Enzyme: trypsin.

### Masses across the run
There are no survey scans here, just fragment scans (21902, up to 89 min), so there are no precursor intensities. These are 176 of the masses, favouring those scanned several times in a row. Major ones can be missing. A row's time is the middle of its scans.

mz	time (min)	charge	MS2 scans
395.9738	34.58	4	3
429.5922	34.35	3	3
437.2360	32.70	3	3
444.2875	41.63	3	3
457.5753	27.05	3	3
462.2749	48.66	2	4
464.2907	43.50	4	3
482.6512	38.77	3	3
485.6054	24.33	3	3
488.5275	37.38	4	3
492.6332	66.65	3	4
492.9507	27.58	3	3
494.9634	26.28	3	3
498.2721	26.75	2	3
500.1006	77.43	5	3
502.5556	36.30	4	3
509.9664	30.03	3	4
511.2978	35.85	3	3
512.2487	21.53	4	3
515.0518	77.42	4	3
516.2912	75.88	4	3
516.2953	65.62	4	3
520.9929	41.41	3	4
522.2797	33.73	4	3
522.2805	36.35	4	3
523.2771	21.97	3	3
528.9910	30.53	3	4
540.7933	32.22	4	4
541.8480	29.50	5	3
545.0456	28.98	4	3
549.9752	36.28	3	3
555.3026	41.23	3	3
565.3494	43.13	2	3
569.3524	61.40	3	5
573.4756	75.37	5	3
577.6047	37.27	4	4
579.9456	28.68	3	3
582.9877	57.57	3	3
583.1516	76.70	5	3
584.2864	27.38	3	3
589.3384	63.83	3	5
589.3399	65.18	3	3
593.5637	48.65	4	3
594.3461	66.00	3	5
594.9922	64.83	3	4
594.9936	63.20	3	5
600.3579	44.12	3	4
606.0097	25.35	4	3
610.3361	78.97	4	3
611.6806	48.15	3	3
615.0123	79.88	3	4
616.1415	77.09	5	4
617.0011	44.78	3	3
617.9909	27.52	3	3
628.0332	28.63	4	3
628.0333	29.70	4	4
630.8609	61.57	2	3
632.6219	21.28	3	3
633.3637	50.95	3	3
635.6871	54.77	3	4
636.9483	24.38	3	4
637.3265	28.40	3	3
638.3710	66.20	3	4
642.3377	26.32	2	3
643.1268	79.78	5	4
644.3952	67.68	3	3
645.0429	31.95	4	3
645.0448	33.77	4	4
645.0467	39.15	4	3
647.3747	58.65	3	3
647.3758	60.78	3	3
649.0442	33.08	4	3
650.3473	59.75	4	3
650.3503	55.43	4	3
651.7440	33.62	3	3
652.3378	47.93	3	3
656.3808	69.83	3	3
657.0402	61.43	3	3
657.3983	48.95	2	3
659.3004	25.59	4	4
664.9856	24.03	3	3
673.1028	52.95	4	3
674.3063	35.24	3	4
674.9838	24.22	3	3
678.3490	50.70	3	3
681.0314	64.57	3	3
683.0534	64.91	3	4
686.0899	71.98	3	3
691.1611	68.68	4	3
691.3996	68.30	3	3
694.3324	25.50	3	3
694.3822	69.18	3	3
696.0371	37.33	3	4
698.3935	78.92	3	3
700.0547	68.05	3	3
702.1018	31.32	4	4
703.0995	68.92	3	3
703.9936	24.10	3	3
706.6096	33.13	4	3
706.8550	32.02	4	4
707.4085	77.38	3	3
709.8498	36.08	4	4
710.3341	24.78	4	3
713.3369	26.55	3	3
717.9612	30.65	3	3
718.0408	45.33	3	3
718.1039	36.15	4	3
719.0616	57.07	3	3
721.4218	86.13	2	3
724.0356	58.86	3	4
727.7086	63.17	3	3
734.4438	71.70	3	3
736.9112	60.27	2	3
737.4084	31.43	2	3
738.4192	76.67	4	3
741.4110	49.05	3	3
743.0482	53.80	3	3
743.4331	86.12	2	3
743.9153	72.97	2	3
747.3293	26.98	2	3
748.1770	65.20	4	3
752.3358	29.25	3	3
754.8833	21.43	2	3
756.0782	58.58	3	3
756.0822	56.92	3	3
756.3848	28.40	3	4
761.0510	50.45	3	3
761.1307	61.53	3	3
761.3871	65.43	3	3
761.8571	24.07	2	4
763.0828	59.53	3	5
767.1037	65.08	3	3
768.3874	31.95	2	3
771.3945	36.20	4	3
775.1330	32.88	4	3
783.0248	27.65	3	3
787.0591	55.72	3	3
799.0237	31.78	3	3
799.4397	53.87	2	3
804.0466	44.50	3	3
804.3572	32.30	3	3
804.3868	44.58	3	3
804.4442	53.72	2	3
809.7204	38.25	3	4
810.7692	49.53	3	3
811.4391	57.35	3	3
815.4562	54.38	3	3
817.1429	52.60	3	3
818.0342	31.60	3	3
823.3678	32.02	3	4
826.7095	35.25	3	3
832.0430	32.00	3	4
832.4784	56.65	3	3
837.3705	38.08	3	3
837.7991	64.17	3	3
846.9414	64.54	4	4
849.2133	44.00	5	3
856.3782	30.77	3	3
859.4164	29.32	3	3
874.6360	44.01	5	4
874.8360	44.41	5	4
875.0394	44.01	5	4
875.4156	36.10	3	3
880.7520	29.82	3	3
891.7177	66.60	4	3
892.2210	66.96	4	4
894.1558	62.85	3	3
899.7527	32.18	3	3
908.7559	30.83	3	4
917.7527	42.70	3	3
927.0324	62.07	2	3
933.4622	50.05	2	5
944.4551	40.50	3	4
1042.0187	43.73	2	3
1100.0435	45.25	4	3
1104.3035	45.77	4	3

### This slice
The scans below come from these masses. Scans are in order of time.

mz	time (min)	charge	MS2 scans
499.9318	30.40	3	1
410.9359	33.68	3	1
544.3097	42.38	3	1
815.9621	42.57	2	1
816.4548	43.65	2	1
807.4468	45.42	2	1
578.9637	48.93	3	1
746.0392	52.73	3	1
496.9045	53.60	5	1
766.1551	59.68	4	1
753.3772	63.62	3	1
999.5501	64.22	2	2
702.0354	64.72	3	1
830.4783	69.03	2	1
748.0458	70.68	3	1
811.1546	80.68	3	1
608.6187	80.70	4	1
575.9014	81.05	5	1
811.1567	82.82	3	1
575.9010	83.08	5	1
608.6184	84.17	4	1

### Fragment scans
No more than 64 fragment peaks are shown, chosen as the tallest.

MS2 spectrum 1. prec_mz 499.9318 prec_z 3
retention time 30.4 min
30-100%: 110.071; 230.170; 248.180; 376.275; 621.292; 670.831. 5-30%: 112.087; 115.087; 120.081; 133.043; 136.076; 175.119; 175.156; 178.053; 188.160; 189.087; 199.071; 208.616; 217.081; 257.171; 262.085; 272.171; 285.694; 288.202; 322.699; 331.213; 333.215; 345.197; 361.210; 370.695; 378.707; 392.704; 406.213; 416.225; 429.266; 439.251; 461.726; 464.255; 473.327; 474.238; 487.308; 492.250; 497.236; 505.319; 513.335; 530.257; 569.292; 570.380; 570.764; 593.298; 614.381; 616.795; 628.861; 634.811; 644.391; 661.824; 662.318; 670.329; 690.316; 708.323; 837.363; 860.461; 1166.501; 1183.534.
Leading candidate: (tmt)-MMESEREK(tmt) (0.99)
Annotation: {"376.275": "y1", "505.319": "y2", "331.213": "y3++", "439.251": "y5++", "569.292": "y7++", "361.210": "b1", "492.250": "b2", "621.292": "b3", "708.323": "b4", "837.363": "b5", "497.236": "b6++", "487.308": "y2-H2O", "644.391": "y3-NH3", "322.699": "y3-NH3++", "860.461": "y5-NH3", "474.238": "b2-H2O", "690.316": "b4-H2O", "333.215": "a1", "464.255": "a2", "593.298": "a3", "112.087": "immonium R-NH3", "230.170": "intact tag"}

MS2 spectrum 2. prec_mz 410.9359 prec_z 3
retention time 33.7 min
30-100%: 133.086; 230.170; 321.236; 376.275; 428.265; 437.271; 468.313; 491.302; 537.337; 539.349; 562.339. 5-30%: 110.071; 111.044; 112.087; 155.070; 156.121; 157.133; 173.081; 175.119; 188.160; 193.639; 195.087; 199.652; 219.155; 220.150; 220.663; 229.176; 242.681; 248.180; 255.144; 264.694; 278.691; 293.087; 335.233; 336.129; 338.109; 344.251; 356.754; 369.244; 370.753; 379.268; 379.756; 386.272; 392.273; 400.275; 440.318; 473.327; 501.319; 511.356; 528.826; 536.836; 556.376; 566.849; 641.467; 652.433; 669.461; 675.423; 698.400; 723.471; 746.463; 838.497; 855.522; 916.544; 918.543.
Leading candidate: (tmt)-RVALADK(tmt) (0.99)
Annotation: {"376.275": "y1", "491.302": "y2", "562.339": "y3", "675.423": "y4", "746.463": "y5", "386.272": "b1", "193.639": "b1++", "556.376": "b3", "278.691": "b3++", "669.461": "b4", "335.233": "b4++", "370.753": "b5++", "855.522": "b6", "428.265": "b6++", "468.313": "b2-NH3", "539.349": "b3-NH3", "652.433": "b4-NH3", "723.471": "b5-NH3", "838.497": "b6-NH3", "641.467": "a4", "112.087": "immonium R-NH3", "230.170": "intact tag"}

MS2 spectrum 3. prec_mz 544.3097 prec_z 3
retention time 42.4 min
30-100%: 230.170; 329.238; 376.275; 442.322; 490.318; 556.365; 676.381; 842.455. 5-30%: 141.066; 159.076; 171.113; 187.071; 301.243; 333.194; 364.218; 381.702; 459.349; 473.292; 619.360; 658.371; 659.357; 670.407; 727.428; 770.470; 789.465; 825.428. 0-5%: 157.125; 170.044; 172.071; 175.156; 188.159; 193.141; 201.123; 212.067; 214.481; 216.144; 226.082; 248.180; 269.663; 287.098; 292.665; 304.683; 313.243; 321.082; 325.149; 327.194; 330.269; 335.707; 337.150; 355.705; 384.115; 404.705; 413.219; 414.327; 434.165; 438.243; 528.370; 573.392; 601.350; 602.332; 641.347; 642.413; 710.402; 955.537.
Leading candidate: (tmt)-VLNNGDLGENK(tmt) (0.99)
Annotation: {"376.275": "y1", "490.318": "y2", "619.360": "y3", "676.381": "y4", "789.465": "y5", "329.238": "b1", "442.322": "b2", "556.365": "b3", "670.407": "b4", "727.428": "b5", "842.455": "b6", "955.537": "b7", "473.292": "y2-NH3", "601.350": "y3-H2O", "602.332": "y3-NH3", "658.371": "y4-H2O", "659.357": "y4-NH3", "710.402": "b5-NH3", "825.428": "b6-NH3", "301.243": "a1", "414.327": "a2", "528.370": "a3", "642.413": "a4", "159.076": "internal GE-CO", "171.113": "internal LG", "172.071": "internal NG", "187.071": "internal GE", "287.098": "internal NGD", "230.170": "intact tag"}

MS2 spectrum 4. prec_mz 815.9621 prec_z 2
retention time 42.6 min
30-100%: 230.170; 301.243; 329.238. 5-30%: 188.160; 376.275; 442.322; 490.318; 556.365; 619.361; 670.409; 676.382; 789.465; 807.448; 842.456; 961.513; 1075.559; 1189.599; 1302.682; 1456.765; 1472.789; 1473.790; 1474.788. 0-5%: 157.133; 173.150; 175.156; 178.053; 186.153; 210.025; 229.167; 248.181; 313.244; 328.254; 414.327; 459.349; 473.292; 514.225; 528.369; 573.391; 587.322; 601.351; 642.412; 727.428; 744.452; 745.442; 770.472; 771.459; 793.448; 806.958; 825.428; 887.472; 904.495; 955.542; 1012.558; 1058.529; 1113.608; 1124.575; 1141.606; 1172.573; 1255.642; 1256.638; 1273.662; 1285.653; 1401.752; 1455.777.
Same neutral mass as scan 3, at another charge and at about the same time. Recurring here: that scan's b5, b6, b7, y1, y2, y3, y4 and y5.
Leading candidate: (tmt)-VLNNGDLGENK(tmt) (0.99)
Annotation: {"376.275": "y1", "490.318": "y2", "619.361": "y3", "676.382": "y4", "789.465": "y5", "904.495": "y6", "961.513": "y7", "1075.559": "y8", "1189.599": "y9", "1302.682": "y10", "329.238": "b1", "442.322": "b2", "556.365": "b3", "670.409": "b4", "727.428": "b5", "842.456": "b6", "955.542": "b7", "1012.558": "b8", "1141.606": "b9", "1255.642": "b10", "473.292": "y2-NH3", "601.351": "y3-H2O", "771.459": "y5-H2O", "887.472": "y6-NH3", "1058.529": "y8-NH3", "1172.573": "y9-NH3", "1285.653": "y10-NH3", "825.428": "b6-NH3", "1124.575": "b9-NH3", "301.243": "a1", "414.327": "a2", "528.369": "a3", "642.412": "a4", "1113.608": "a9", "806.958": "precursor-H2O++", "807.448": "precursor-NH3++", "230.170": "intact tag"}

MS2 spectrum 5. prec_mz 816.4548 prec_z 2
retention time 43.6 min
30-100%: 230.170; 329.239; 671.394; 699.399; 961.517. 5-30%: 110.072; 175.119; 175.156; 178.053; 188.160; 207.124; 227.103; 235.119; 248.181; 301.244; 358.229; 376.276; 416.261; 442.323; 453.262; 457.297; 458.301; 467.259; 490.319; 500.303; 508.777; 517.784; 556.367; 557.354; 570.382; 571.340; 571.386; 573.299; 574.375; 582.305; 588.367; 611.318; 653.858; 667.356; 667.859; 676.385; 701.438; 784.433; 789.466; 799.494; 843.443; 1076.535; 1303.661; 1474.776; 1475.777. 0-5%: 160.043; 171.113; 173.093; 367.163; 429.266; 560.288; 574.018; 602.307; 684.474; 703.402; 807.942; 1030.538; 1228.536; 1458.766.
Against scan 4, the neutral mass is about 0.99 Da heavier. The peaks in common include scan 4's b1, b2, b3, y1, y2, y4, y5 and y7. Shifted by that mass: that scan's b4 to 671.394, b6 to 843.443, y8 to 1076.535, y10 to 1303.661.
Leading candidate: (tmt)-VLNN(deam)GDLGENK(tmt) (0.99)
Annotation: {"376.276": "y1", "490.319": "y2", "676.385": "y4", "789.466": "y5", "961.517": "y7", "1076.535": "y8", "1303.661": "y10", "329.239": "b1", "442.323": "b2", "556.367": "b3", "671.394": "b4", "843.443": "b6", "301.244": "a1", "807.942": "precursor-NH3++", "230.170": "intact tag"}

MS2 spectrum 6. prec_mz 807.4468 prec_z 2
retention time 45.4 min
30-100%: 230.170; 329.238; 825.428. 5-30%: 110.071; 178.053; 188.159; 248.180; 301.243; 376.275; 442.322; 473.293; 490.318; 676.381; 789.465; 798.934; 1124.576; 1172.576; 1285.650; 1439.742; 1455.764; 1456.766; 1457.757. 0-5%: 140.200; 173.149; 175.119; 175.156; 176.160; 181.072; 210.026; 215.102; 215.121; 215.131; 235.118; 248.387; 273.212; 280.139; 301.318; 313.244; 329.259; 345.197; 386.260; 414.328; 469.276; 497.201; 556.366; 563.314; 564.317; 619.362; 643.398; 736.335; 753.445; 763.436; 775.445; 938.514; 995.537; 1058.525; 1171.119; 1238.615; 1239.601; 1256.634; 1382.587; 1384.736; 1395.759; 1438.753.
Compared with scan 3, this peptide measures about 17.03 Da lighter. Shared peaks include that scan's b1, b2, b3, y1, y2, y3, y4 and y5. Shifted by that mass: that scan's b6 to 825.428, b7 to 938.514.
Leading candidate: (tmt)-VLNN(-nh3)GDLGENK(tmt) (0.70)
Annotation: {"376.275": "y1", "490.318": "y2", "619.362": "y3", "676.381": "y4", "789.465": "y5", "1058.525": "y8", "1172.576": "y9", "1285.650": "y10", "329.238": "b1", "442.322": "b2", "556.366": "b3", "825.428": "b6", "938.514": "b7", "995.537": "b8", "1124.576": "b9", "1238.615": "b10", "473.293": "y2-NH3", "301.243": "a1", "414.328": "a2", "798.934": "precursor-NH3++", "230.170": "intact tag"}

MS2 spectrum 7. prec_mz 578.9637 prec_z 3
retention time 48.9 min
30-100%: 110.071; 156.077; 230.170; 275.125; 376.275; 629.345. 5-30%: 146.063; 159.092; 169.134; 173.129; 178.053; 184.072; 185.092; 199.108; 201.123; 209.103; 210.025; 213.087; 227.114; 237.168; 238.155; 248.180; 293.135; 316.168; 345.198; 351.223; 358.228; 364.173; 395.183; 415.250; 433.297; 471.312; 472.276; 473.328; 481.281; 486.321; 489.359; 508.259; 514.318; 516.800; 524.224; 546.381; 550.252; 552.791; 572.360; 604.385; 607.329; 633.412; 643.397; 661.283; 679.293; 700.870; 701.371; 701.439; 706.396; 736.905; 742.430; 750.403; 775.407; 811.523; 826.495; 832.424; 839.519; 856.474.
Leading candidate: (tmt)-QGVDLNSIEWAHH (0.99)
Annotation: {"156.077": "y1", "293.135": "y2", "364.173": "y3", "550.252": "y4", "679.293": "y5", "358.228": "b1", "415.250": "b2", "514.318": "b3", "629.345": "b4", "742.430": "b5", "856.474": "b6", "275.125": "y2-H2O", "661.283": "y5-H2O", "486.321": "a3", "395.183": "internal WAH", "524.224": "internal EWAH", "110.071": "immonium H", "159.092": "immonium W", "230.170": "intact tag"}

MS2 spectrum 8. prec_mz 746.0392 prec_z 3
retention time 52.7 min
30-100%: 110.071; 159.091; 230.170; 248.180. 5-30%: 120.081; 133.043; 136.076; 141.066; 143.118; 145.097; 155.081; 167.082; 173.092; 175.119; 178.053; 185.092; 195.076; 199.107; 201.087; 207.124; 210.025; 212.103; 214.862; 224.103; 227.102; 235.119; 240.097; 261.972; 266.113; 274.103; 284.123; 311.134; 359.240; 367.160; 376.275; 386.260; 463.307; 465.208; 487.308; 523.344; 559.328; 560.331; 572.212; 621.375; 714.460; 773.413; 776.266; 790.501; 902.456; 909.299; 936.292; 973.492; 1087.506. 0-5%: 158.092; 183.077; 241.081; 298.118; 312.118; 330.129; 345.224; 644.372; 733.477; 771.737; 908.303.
Leading candidate: unassigned

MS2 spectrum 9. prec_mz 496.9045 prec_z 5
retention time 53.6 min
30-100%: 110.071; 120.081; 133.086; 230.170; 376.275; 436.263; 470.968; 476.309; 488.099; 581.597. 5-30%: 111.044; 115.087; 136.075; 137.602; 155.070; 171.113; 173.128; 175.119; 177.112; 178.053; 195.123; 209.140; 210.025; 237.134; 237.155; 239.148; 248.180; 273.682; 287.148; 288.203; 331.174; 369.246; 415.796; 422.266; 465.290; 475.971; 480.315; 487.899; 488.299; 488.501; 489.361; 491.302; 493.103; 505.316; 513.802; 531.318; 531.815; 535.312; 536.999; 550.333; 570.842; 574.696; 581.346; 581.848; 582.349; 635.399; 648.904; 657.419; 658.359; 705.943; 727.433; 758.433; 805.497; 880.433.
Leading candidate: no reliable match

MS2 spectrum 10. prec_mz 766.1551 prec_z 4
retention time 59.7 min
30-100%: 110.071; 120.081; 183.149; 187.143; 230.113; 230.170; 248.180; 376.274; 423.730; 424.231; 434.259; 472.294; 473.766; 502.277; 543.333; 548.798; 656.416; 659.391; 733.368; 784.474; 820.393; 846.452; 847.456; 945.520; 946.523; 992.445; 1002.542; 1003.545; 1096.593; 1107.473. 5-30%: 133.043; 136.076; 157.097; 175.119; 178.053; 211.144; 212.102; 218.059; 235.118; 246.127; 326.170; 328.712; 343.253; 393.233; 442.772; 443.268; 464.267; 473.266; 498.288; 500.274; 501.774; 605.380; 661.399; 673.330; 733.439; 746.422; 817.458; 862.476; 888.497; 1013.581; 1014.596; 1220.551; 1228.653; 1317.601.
Leading candidate: (tmt)-LEALQTQVADASFFSQPHEQTQK(tmt) (0.99)
Annotation: {"376.274": "y1", "605.380": "y3", "733.439": "y4", "862.476": "y5", "500.274": "y6++", "1096.593": "y7", "548.798": "y7++", "343.253": "b1", "472.294": "b2", "543.333": "b3", "656.416": "b4", "784.474": "b5", "1013.581": "b7", "110.071": "immonium H", "120.081": "immonium F", "230.170": "intact tag"}

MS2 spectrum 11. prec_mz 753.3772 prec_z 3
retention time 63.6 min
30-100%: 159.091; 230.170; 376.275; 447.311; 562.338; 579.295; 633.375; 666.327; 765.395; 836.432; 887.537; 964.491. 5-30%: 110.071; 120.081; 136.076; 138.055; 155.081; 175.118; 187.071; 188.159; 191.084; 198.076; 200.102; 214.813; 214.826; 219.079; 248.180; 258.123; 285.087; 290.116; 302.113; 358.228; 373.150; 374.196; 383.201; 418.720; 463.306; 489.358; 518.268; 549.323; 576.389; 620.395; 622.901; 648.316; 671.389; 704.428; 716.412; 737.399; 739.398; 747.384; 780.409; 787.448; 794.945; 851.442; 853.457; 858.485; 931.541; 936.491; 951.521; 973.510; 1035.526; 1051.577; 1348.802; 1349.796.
Leading candidate: (tmt)-SFDSVAQAWDAAM(ox)ADAK(tmt) (0.99)
Annotation: {"376.275": "y1", "447.311": "y2", "562.338": "y3", "633.375": "y4", "780.409": "y5", "851.442": "y6", "579.295": "b3", "666.327": "b4", "765.395": "b5", "836.432": "b6", "964.491": "b7", "1035.526": "b8", "716.412": "y5-CH4SO", "787.448": "y6-CH4SO", "858.485": "y7-CH4SO", "973.510": "y8-CH4SO", "648.316": "b4-H2O", "737.399": "a5", "936.491": "a7", "187.071": "internal DA", "191.084": "internal AM(ox)-CO", "200.102": "internal AQ", "219.079": "internal AM(ox)", "258.123": "internal AW", "290.116": "internal AAM(ox)", "302.113": "internal WD", "373.150": "internal AWD", "120.081": "immonium F", "159.091": "immonium W", "230.170": "intact tag"}

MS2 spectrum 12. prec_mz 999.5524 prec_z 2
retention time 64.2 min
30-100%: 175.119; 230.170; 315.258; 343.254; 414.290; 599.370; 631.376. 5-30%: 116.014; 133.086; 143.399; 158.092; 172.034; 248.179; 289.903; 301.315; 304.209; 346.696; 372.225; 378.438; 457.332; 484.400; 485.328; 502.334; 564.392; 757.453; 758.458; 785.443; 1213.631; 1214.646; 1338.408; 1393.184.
Leading candidate: (tmt)-LAANWPLEQDELLTR (0.90)
Annotation: {"175.119": "y1", "502.334": "y4", "631.376": "y5", "1213.631": "y10", "343.254": "b1", "414.290": "b2", "485.328": "b3", "599.370": "b4", "785.443": "b5", "158.092": "y1-NH3", "372.225": "y3-NH3", "315.258": "a1", "457.332": "a3", "757.453": "a5", "230.170": "intact tag"}

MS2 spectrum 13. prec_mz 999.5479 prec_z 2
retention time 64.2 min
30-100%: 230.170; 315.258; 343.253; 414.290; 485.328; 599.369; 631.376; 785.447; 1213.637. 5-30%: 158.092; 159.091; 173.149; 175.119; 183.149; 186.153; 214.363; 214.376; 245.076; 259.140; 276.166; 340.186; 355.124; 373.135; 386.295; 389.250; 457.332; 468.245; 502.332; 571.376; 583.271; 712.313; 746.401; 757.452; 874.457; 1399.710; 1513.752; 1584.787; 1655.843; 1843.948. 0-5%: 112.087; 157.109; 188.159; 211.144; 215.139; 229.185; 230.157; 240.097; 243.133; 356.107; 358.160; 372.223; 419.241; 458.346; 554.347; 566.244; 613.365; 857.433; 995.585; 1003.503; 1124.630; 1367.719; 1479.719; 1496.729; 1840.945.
The same precursor as scan 12 and at about the same time. Recurring here: that scan's b2, b3, b4, b5, y1, y4, y5 and y10.
Leading candidate: (tmt)-LAANWPLEQDELLTR (0.99)
Annotation: {"175.119": "y1", "276.166": "y2", "389.250": "y3", "502.332": "y4", "631.376": "y5", "746.401": "y6", "874.457": "y7", "1003.503": "y8", "1213.637": "y10", "1399.710": "y11", "1513.752": "y12", "1584.787": "y13", "1655.843": "y14", "343.253": "b1", "414.290": "b2", "485.328": "b3", "599.369": "b4", "785.447": "b5", "995.585": "b7", "1124.630": "b8", "1367.719": "b10", "157.109": "y1-H2O", "158.092": "y1-NH3", "259.140": "y2-NH3", "372.223": "y3-NH3", "613.365": "y5-H2O", "857.433": "y7-NH3", "1479.719": "b11-NH3", "315.258": "a1", "386.295": "a2", "457.332": "a3", "571.376": "a4", "757.452": "a5", "183.149": "internal PL-CO", "211.144": "internal PL", "215.139": "internal LT", "243.133": "internal LE", "245.076": "internal DE", "340.186": "internal PLE", "355.124": "internal EQD-H2O", "358.160": "internal DEL", "373.135": "internal EQD", "468.245": "internal PLEQ", "583.271": "internal PLEQD", "712.313": "internal PLEQDE", "112.087": "immonium R-NH3", "159.091": "immonium W", "230.170": "intact tag"}

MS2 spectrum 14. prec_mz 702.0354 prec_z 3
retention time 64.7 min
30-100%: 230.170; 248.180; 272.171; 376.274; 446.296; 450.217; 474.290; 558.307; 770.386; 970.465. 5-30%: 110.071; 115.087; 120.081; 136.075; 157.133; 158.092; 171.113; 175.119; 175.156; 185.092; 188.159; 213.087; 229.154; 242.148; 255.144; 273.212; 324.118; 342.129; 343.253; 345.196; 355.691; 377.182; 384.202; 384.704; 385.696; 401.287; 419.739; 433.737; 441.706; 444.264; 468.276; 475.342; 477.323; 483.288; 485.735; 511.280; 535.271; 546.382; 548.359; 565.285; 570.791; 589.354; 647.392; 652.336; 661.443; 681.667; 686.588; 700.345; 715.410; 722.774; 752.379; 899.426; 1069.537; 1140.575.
Leading candidate: none found

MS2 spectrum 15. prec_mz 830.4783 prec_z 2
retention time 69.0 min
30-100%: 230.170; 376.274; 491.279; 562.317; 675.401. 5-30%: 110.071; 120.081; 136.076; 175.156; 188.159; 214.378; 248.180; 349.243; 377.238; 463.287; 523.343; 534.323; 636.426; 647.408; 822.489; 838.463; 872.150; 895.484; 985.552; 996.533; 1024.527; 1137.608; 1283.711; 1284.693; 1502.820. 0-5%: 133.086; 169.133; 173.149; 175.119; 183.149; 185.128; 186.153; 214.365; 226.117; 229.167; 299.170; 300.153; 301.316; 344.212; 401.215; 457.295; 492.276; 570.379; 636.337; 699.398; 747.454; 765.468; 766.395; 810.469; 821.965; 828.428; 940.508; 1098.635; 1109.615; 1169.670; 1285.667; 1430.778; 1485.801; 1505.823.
Leading candidate: (tmt)-FNALYGEIFK(tmt) (0.99)
Annotation: {"376.274": "y1", "523.343": "y2", "636.426": "y3", "765.468": "y4", "822.489": "y5", "985.552": "y6", "1098.635": "y7", "1169.670": "y8", "1283.711": "y9", "377.238": "b1", "491.279": "b2", "562.317": "b3", "675.401": "b4", "838.463": "b5", "895.484": "b6", "1024.527": "b7", "1137.608": "b8", "747.454": "y4-H2O", "349.243": "a1", "463.287": "a2", "534.323": "a3", "647.408": "a4", "810.469": "a5", "996.533": "a7", "1109.615": "a8", "821.965": "precursor-NH3++", "185.128": "internal AL", "299.170": "internal NAL", "300.153": "internal GEI", "120.081": "immonium F", "136.076": "immonium Y", "230.170": "intact tag"}

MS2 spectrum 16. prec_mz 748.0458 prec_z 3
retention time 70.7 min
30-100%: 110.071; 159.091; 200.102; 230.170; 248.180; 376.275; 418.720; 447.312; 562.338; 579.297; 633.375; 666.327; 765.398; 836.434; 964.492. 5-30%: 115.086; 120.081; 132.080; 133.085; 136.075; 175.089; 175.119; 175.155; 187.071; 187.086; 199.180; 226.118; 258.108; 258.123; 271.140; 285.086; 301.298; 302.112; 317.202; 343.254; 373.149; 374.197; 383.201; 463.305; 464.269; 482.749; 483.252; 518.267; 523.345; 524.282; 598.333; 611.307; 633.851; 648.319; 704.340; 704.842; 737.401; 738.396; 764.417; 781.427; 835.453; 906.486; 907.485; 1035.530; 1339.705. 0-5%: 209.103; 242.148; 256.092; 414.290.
Relative to scan 11, the neutral mass is about 15.99 Da lighter. Recurring here: scan 11's b5, b6, b7, b8, y1, y2, y3 and y4. Moved by the same mass: that scan's y5 to 764.417, y6 to 835.453.
Leading candidate: (tmt)-SFDSVAQAWDAAMADAK(tmt) (0.99)
Annotation: {"376.275": "y1", "447.312": "y2", "562.338": "y3", "633.375": "y4", "764.417": "y5", "835.453": "y6", "906.486": "y7", "317.202": "b1", "464.269": "b2", "579.297": "b3", "666.327": "b4", "765.398": "b5", "836.434": "b6", "964.492": "b7", "1035.530": "b8", "374.197": "y5-NH3++", "648.319": "b4-H2O", "737.401": "a5", "187.071": "internal DA", "200.102": "internal AQ", "258.108": "internal DAA", "258.123": "internal AW", "271.140": "internal AQA", "302.112": "internal WD", "373.149": "internal AWD", "120.081": "immonium F", "159.091": "immonium W", "230.170": "intact tag"}

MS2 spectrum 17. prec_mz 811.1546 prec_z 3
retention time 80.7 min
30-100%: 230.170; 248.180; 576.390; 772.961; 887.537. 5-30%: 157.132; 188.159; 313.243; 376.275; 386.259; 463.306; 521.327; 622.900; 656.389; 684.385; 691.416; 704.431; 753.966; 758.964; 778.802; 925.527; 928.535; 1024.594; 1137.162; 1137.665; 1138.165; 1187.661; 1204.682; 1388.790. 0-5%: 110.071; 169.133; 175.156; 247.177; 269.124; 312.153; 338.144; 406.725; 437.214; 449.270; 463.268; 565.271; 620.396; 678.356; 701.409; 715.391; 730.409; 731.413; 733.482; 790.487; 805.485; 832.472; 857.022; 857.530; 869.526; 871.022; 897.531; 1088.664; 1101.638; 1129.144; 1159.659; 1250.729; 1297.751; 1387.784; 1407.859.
Leading candidate: (tmt)-PGGGSVQIVYK(tmt)PVDLSK(tmt) (0.99)
Annotation: {"376.275": "y1", "463.306": "y2", "576.390": "y3", "691.416": "y4", "790.487": "y5", "887.537": "y6", "622.900": "y7++", "1407.859": "y8", "704.431": "y8++", "753.966": "y9++", "684.385": "b6", "925.527": "b8", "1024.594": "b9", "1187.661": "b10", "772.961": "b11++", "871.022": "b13++", "928.535": "b14++", "869.526": "y6-H2O", "656.389": "a6", "897.531": "a8", "1159.659": "a10", "805.485": "precursor-NH3+++", "312.153": "internal PVD", "521.327": "internal YK(tmt)", "620.396": "internal VYK(tmt)", "733.482": "internal IVYK(tmt)", "230.170": "intact tag"}

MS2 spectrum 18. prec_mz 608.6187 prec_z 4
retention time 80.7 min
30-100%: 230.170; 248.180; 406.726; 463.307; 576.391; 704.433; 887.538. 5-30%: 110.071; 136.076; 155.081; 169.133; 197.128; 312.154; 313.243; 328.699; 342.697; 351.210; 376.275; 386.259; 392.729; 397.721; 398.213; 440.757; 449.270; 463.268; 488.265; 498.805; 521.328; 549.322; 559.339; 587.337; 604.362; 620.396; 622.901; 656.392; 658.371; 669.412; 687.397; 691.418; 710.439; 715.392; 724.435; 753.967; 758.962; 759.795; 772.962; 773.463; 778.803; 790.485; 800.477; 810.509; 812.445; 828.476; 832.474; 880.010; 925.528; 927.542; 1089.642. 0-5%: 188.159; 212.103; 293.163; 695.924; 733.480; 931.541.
Same neutral mass as scan 17, in a different charge state and at about the same time. The peaks in common include scan 17's y2, y3, y4, y5, y6, y7++, y8++ and y9++.
Leading candidate: (tmt)-PGGGSVQIVYK(tmt)PVDLSK(tmt) (0.99)
Annotation: {"376.275": "y1", "463.307": "y2", "576.391": "y3", "691.418": "y4", "790.485": "y5", "887.538": "y6", "622.901": "y7++", "704.433": "y8++", "753.967": "y9++", "810.509": "y10++", "812.445": "b7", "925.528": "b8", "772.962": "b11++", "773.463": "y5-NH3", "695.924": "y8-NH3++", "604.362": "precursor-NH3++++", "312.154": "internal PVD", "620.396": "internal VYK(tmt)", "669.412": "internal K(tmt)PVD", "733.480": "internal IVYK(tmt)", "136.076": "immonium Y", "230.170": "intact tag"}

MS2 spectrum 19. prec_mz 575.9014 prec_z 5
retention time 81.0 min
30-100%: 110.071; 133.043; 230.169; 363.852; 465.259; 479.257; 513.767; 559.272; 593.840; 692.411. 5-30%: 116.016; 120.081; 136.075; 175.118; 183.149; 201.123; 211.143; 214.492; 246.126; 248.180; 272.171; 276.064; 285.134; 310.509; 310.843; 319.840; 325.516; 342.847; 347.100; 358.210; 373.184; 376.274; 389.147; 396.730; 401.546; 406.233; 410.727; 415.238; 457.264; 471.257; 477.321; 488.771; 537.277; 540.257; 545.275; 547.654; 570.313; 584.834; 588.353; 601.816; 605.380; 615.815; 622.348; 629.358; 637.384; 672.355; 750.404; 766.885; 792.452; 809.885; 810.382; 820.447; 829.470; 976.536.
Leading candidate: (tmt)-RDGVYHC(cam)LIC(cam)DAPLFHSQTK(tmt) (0.99)
Annotation: {"376.274": "y1", "477.321": "y2", "605.380": "y3", "692.411": "y4", "829.470": "y5", "415.238": "y5++", "976.536": "y6", "488.771": "y6++", "593.840": "y8++", "629.358": "y9++", "766.885": "y11++", "820.447": "b5", "410.727": "b5++", "479.257": "b6++", "319.840": "b6+++", "559.272": "b7++", "373.184": "b7+++", "615.815": "b8++", "672.355": "b9++", "809.885": "b11++", "540.257": "b11+++", "588.353": "y3-NH3", "406.233": "y5-H2O++", "584.834": "y8-H2O++", "792.452": "a5", "183.149": "internal PL-CO", "211.143": "internal PL", "276.064": "internal C(cam)D", "285.134": "internal FH", "347.100": "internal C(cam)DA", "358.210": "internal PLF", "389.147": "internal IC(cam)D", "110.071": "immonium H", "120.081": "immonium F", "133.043": "immonium C(cam)", "136.075": "immonium Y", "230.169": "intact tag", "810.382": "b11++ 13C"}

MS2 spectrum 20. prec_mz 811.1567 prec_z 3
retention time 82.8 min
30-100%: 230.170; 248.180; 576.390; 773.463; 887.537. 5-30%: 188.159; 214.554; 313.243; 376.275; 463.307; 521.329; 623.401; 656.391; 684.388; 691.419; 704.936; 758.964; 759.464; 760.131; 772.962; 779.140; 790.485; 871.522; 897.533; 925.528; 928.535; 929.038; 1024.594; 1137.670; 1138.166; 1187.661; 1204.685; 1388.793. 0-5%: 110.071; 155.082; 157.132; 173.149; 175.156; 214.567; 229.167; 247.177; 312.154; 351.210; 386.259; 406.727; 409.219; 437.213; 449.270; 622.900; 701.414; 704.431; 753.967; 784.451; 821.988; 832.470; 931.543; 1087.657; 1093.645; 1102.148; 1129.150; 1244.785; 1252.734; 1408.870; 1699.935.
Same neutral mass as scan 18, at another charge, but 2 min later. The peaks in common include that scan's y2, y3, y4, y5, y6, y7++, y8++ and y9++.
Leading candidate: (tmt)-PGGGSVQIVYK(tmt)PVDLSK(tmt) (0.99)
Annotation: {"376.275": "y1", "463.307": "y2", "576.390": "y3", "691.419": "y4", "790.485": "y5", "887.537": "y6", "1244.785": "y7", "622.900": "y7++", "704.431": "y8++", "753.967": "y9++", "684.388": "b6", "925.528": "b8", "1024.594": "b9", "1187.661": "b10", "772.962": "b11++", "928.535": "b14++", "773.463": "y5-NH3", "656.391": "a6", "897.533": "a8", "312.154": "internal PVD", "230.170": "intact tag", "623.401": "y7++ 13C", "929.038": "b14++ 13C"}

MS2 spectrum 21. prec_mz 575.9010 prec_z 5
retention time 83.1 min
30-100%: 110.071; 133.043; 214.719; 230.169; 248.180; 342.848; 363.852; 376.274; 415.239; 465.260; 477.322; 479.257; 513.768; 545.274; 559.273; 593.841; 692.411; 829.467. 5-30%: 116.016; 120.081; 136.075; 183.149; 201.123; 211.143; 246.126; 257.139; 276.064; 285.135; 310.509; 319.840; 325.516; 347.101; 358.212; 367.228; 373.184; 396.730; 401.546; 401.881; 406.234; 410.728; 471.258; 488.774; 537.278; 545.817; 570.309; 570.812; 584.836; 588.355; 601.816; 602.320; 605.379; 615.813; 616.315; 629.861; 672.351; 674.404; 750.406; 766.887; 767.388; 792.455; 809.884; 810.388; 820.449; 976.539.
Same precursor as scan 19, but 2 min later. Recurring here: scan 19's y3, y4, y5, y5++, y6, y6++, y8++ and y11++.
Leading candidate: (tmt)-RDGVYHC(cam)LIC(cam)DAPLFHSQTK(tmt) (0.99)
Annotation: {"376.274": "y1", "477.322": "y2", "605.379": "y3", "692.411": "y4", "829.467": "y5", "415.239": "y5++", "976.539": "y6", "488.774": "y6++", "593.841": "y8++", "766.887": "y11++", "820.449": "b5", "410.728": "b5++", "479.257": "b6++", "319.840": "b6+++", "559.273": "b7++", "373.184": "b7+++", "615.813": "b8++", "672.351": "b9++", "809.884": "b11++", "588.355": "y3-NH3", "674.404": "y4-H2O", "406.234": "y5-H2O++", "584.836": "y8-H2O++", "792.455": "a5", "183.149": "internal PL-CO", "211.143": "internal PL", "257.139": "internal FH-CO", "276.064": "internal C(cam)D", "285.135": "internal FH", "347.101": "internal C(cam)DA", "358.212": "internal PLF", "110.071": "immonium H", "120.081": "immonium F", "133.043": "immonium C(cam)", "136.075": "immonium Y", "230.169": "intact tag", "616.315": "b8++ 13C", "767.388": "y11++ 13C", "810.388": "b11++ 13C"}

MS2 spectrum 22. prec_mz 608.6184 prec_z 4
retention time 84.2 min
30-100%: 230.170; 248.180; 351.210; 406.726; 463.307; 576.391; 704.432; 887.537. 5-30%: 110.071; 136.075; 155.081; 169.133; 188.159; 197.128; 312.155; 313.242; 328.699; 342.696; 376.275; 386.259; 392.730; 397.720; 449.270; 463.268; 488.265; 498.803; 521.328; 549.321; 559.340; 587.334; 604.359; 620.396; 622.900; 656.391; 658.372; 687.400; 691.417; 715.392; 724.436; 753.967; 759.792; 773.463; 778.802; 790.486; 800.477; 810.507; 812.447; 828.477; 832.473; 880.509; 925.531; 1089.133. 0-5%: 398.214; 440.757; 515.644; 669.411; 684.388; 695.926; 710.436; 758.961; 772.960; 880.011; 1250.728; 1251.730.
The same precursor as scan 18, but 3 min later. Shared peaks include that scan's y3, y4, y5, y6, y7++, y8++, y9++ and y10++.
Leading candidate: (tmt)-PGGGSVQIVYK(tmt)PVDLSK(tmt) (0.99)
Annotation: {"376.275": "y1", "463.307": "y2", "576.391": "y3", "691.417": "y4", "790.486": "y5", "887.537": "y6", "622.900": "y7++", "704.432": "y8++", "753.967": "y9++", "810.507": "y10++", "684.388": "b6", "812.447": "b7", "925.531": "b8", "772.960": "b11++", "773.463": "y5-NH3", "695.926": "y8-NH3++", "656.391": "a6", "604.359": "precursor-NH3++++", "312.155": "internal PVD", "620.396": "internal VYK(tmt)", "669.411": "internal K(tmt)PVD", "136.075": "immonium Y", "230.170": "intact tag"}

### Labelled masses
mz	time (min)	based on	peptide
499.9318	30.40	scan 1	(tmt)-MMESEREK(tmt)
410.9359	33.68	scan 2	(tmt)-RVALADK(tmt)
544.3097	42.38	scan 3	(tmt)-VLNNGDLGENK(tmt)
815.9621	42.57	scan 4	(tmt)-VLNNGDLGENK(tmt)
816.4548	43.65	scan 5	(tmt)-VLNN(deam)GDLGENK(tmt)
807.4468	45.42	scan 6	(tmt)-VLNN(-nh3)GDLGENK(tmt) (uncertain)
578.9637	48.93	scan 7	(tmt)-QGVDLNSIEWAHH
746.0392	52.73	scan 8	unlabelled
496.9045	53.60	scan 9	unlabelled
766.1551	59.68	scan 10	(tmt)-LEALQTQVADASFFSQPHEQTQK(tmt)
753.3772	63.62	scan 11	(tmt)-SFDSVAQAWDAAM(ox)ADAK(tmt)
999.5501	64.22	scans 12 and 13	(tmt)-LAANWPLEQDELLTR
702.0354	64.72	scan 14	unlabelled
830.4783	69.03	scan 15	(tmt)-FNALYGEIFK(tmt)
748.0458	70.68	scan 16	(tmt)-SFDSVAQAWDAAMADAK(tmt)
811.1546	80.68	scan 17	(tmt)-PGGGSVQIVYK(tmt)PVDLSK(tmt)
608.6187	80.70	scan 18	(tmt)-PGGGSVQIVYK(tmt)PVDLSK(tmt)
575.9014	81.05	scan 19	(tmt)-RDGVYHC(cam)LIC(cam)DAPLFHSQTK(tmt)
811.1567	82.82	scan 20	(tmt)-PGGGSVQIVYK(tmt)PVDLSK(tmt)
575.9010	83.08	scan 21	(tmt)-RDGVYHC(cam)LIC(cam)DAPLFHSQTK(tmt)
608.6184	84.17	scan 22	(tmt)-PGGGSVQIVYK(tmt)PVDLSK(tmt)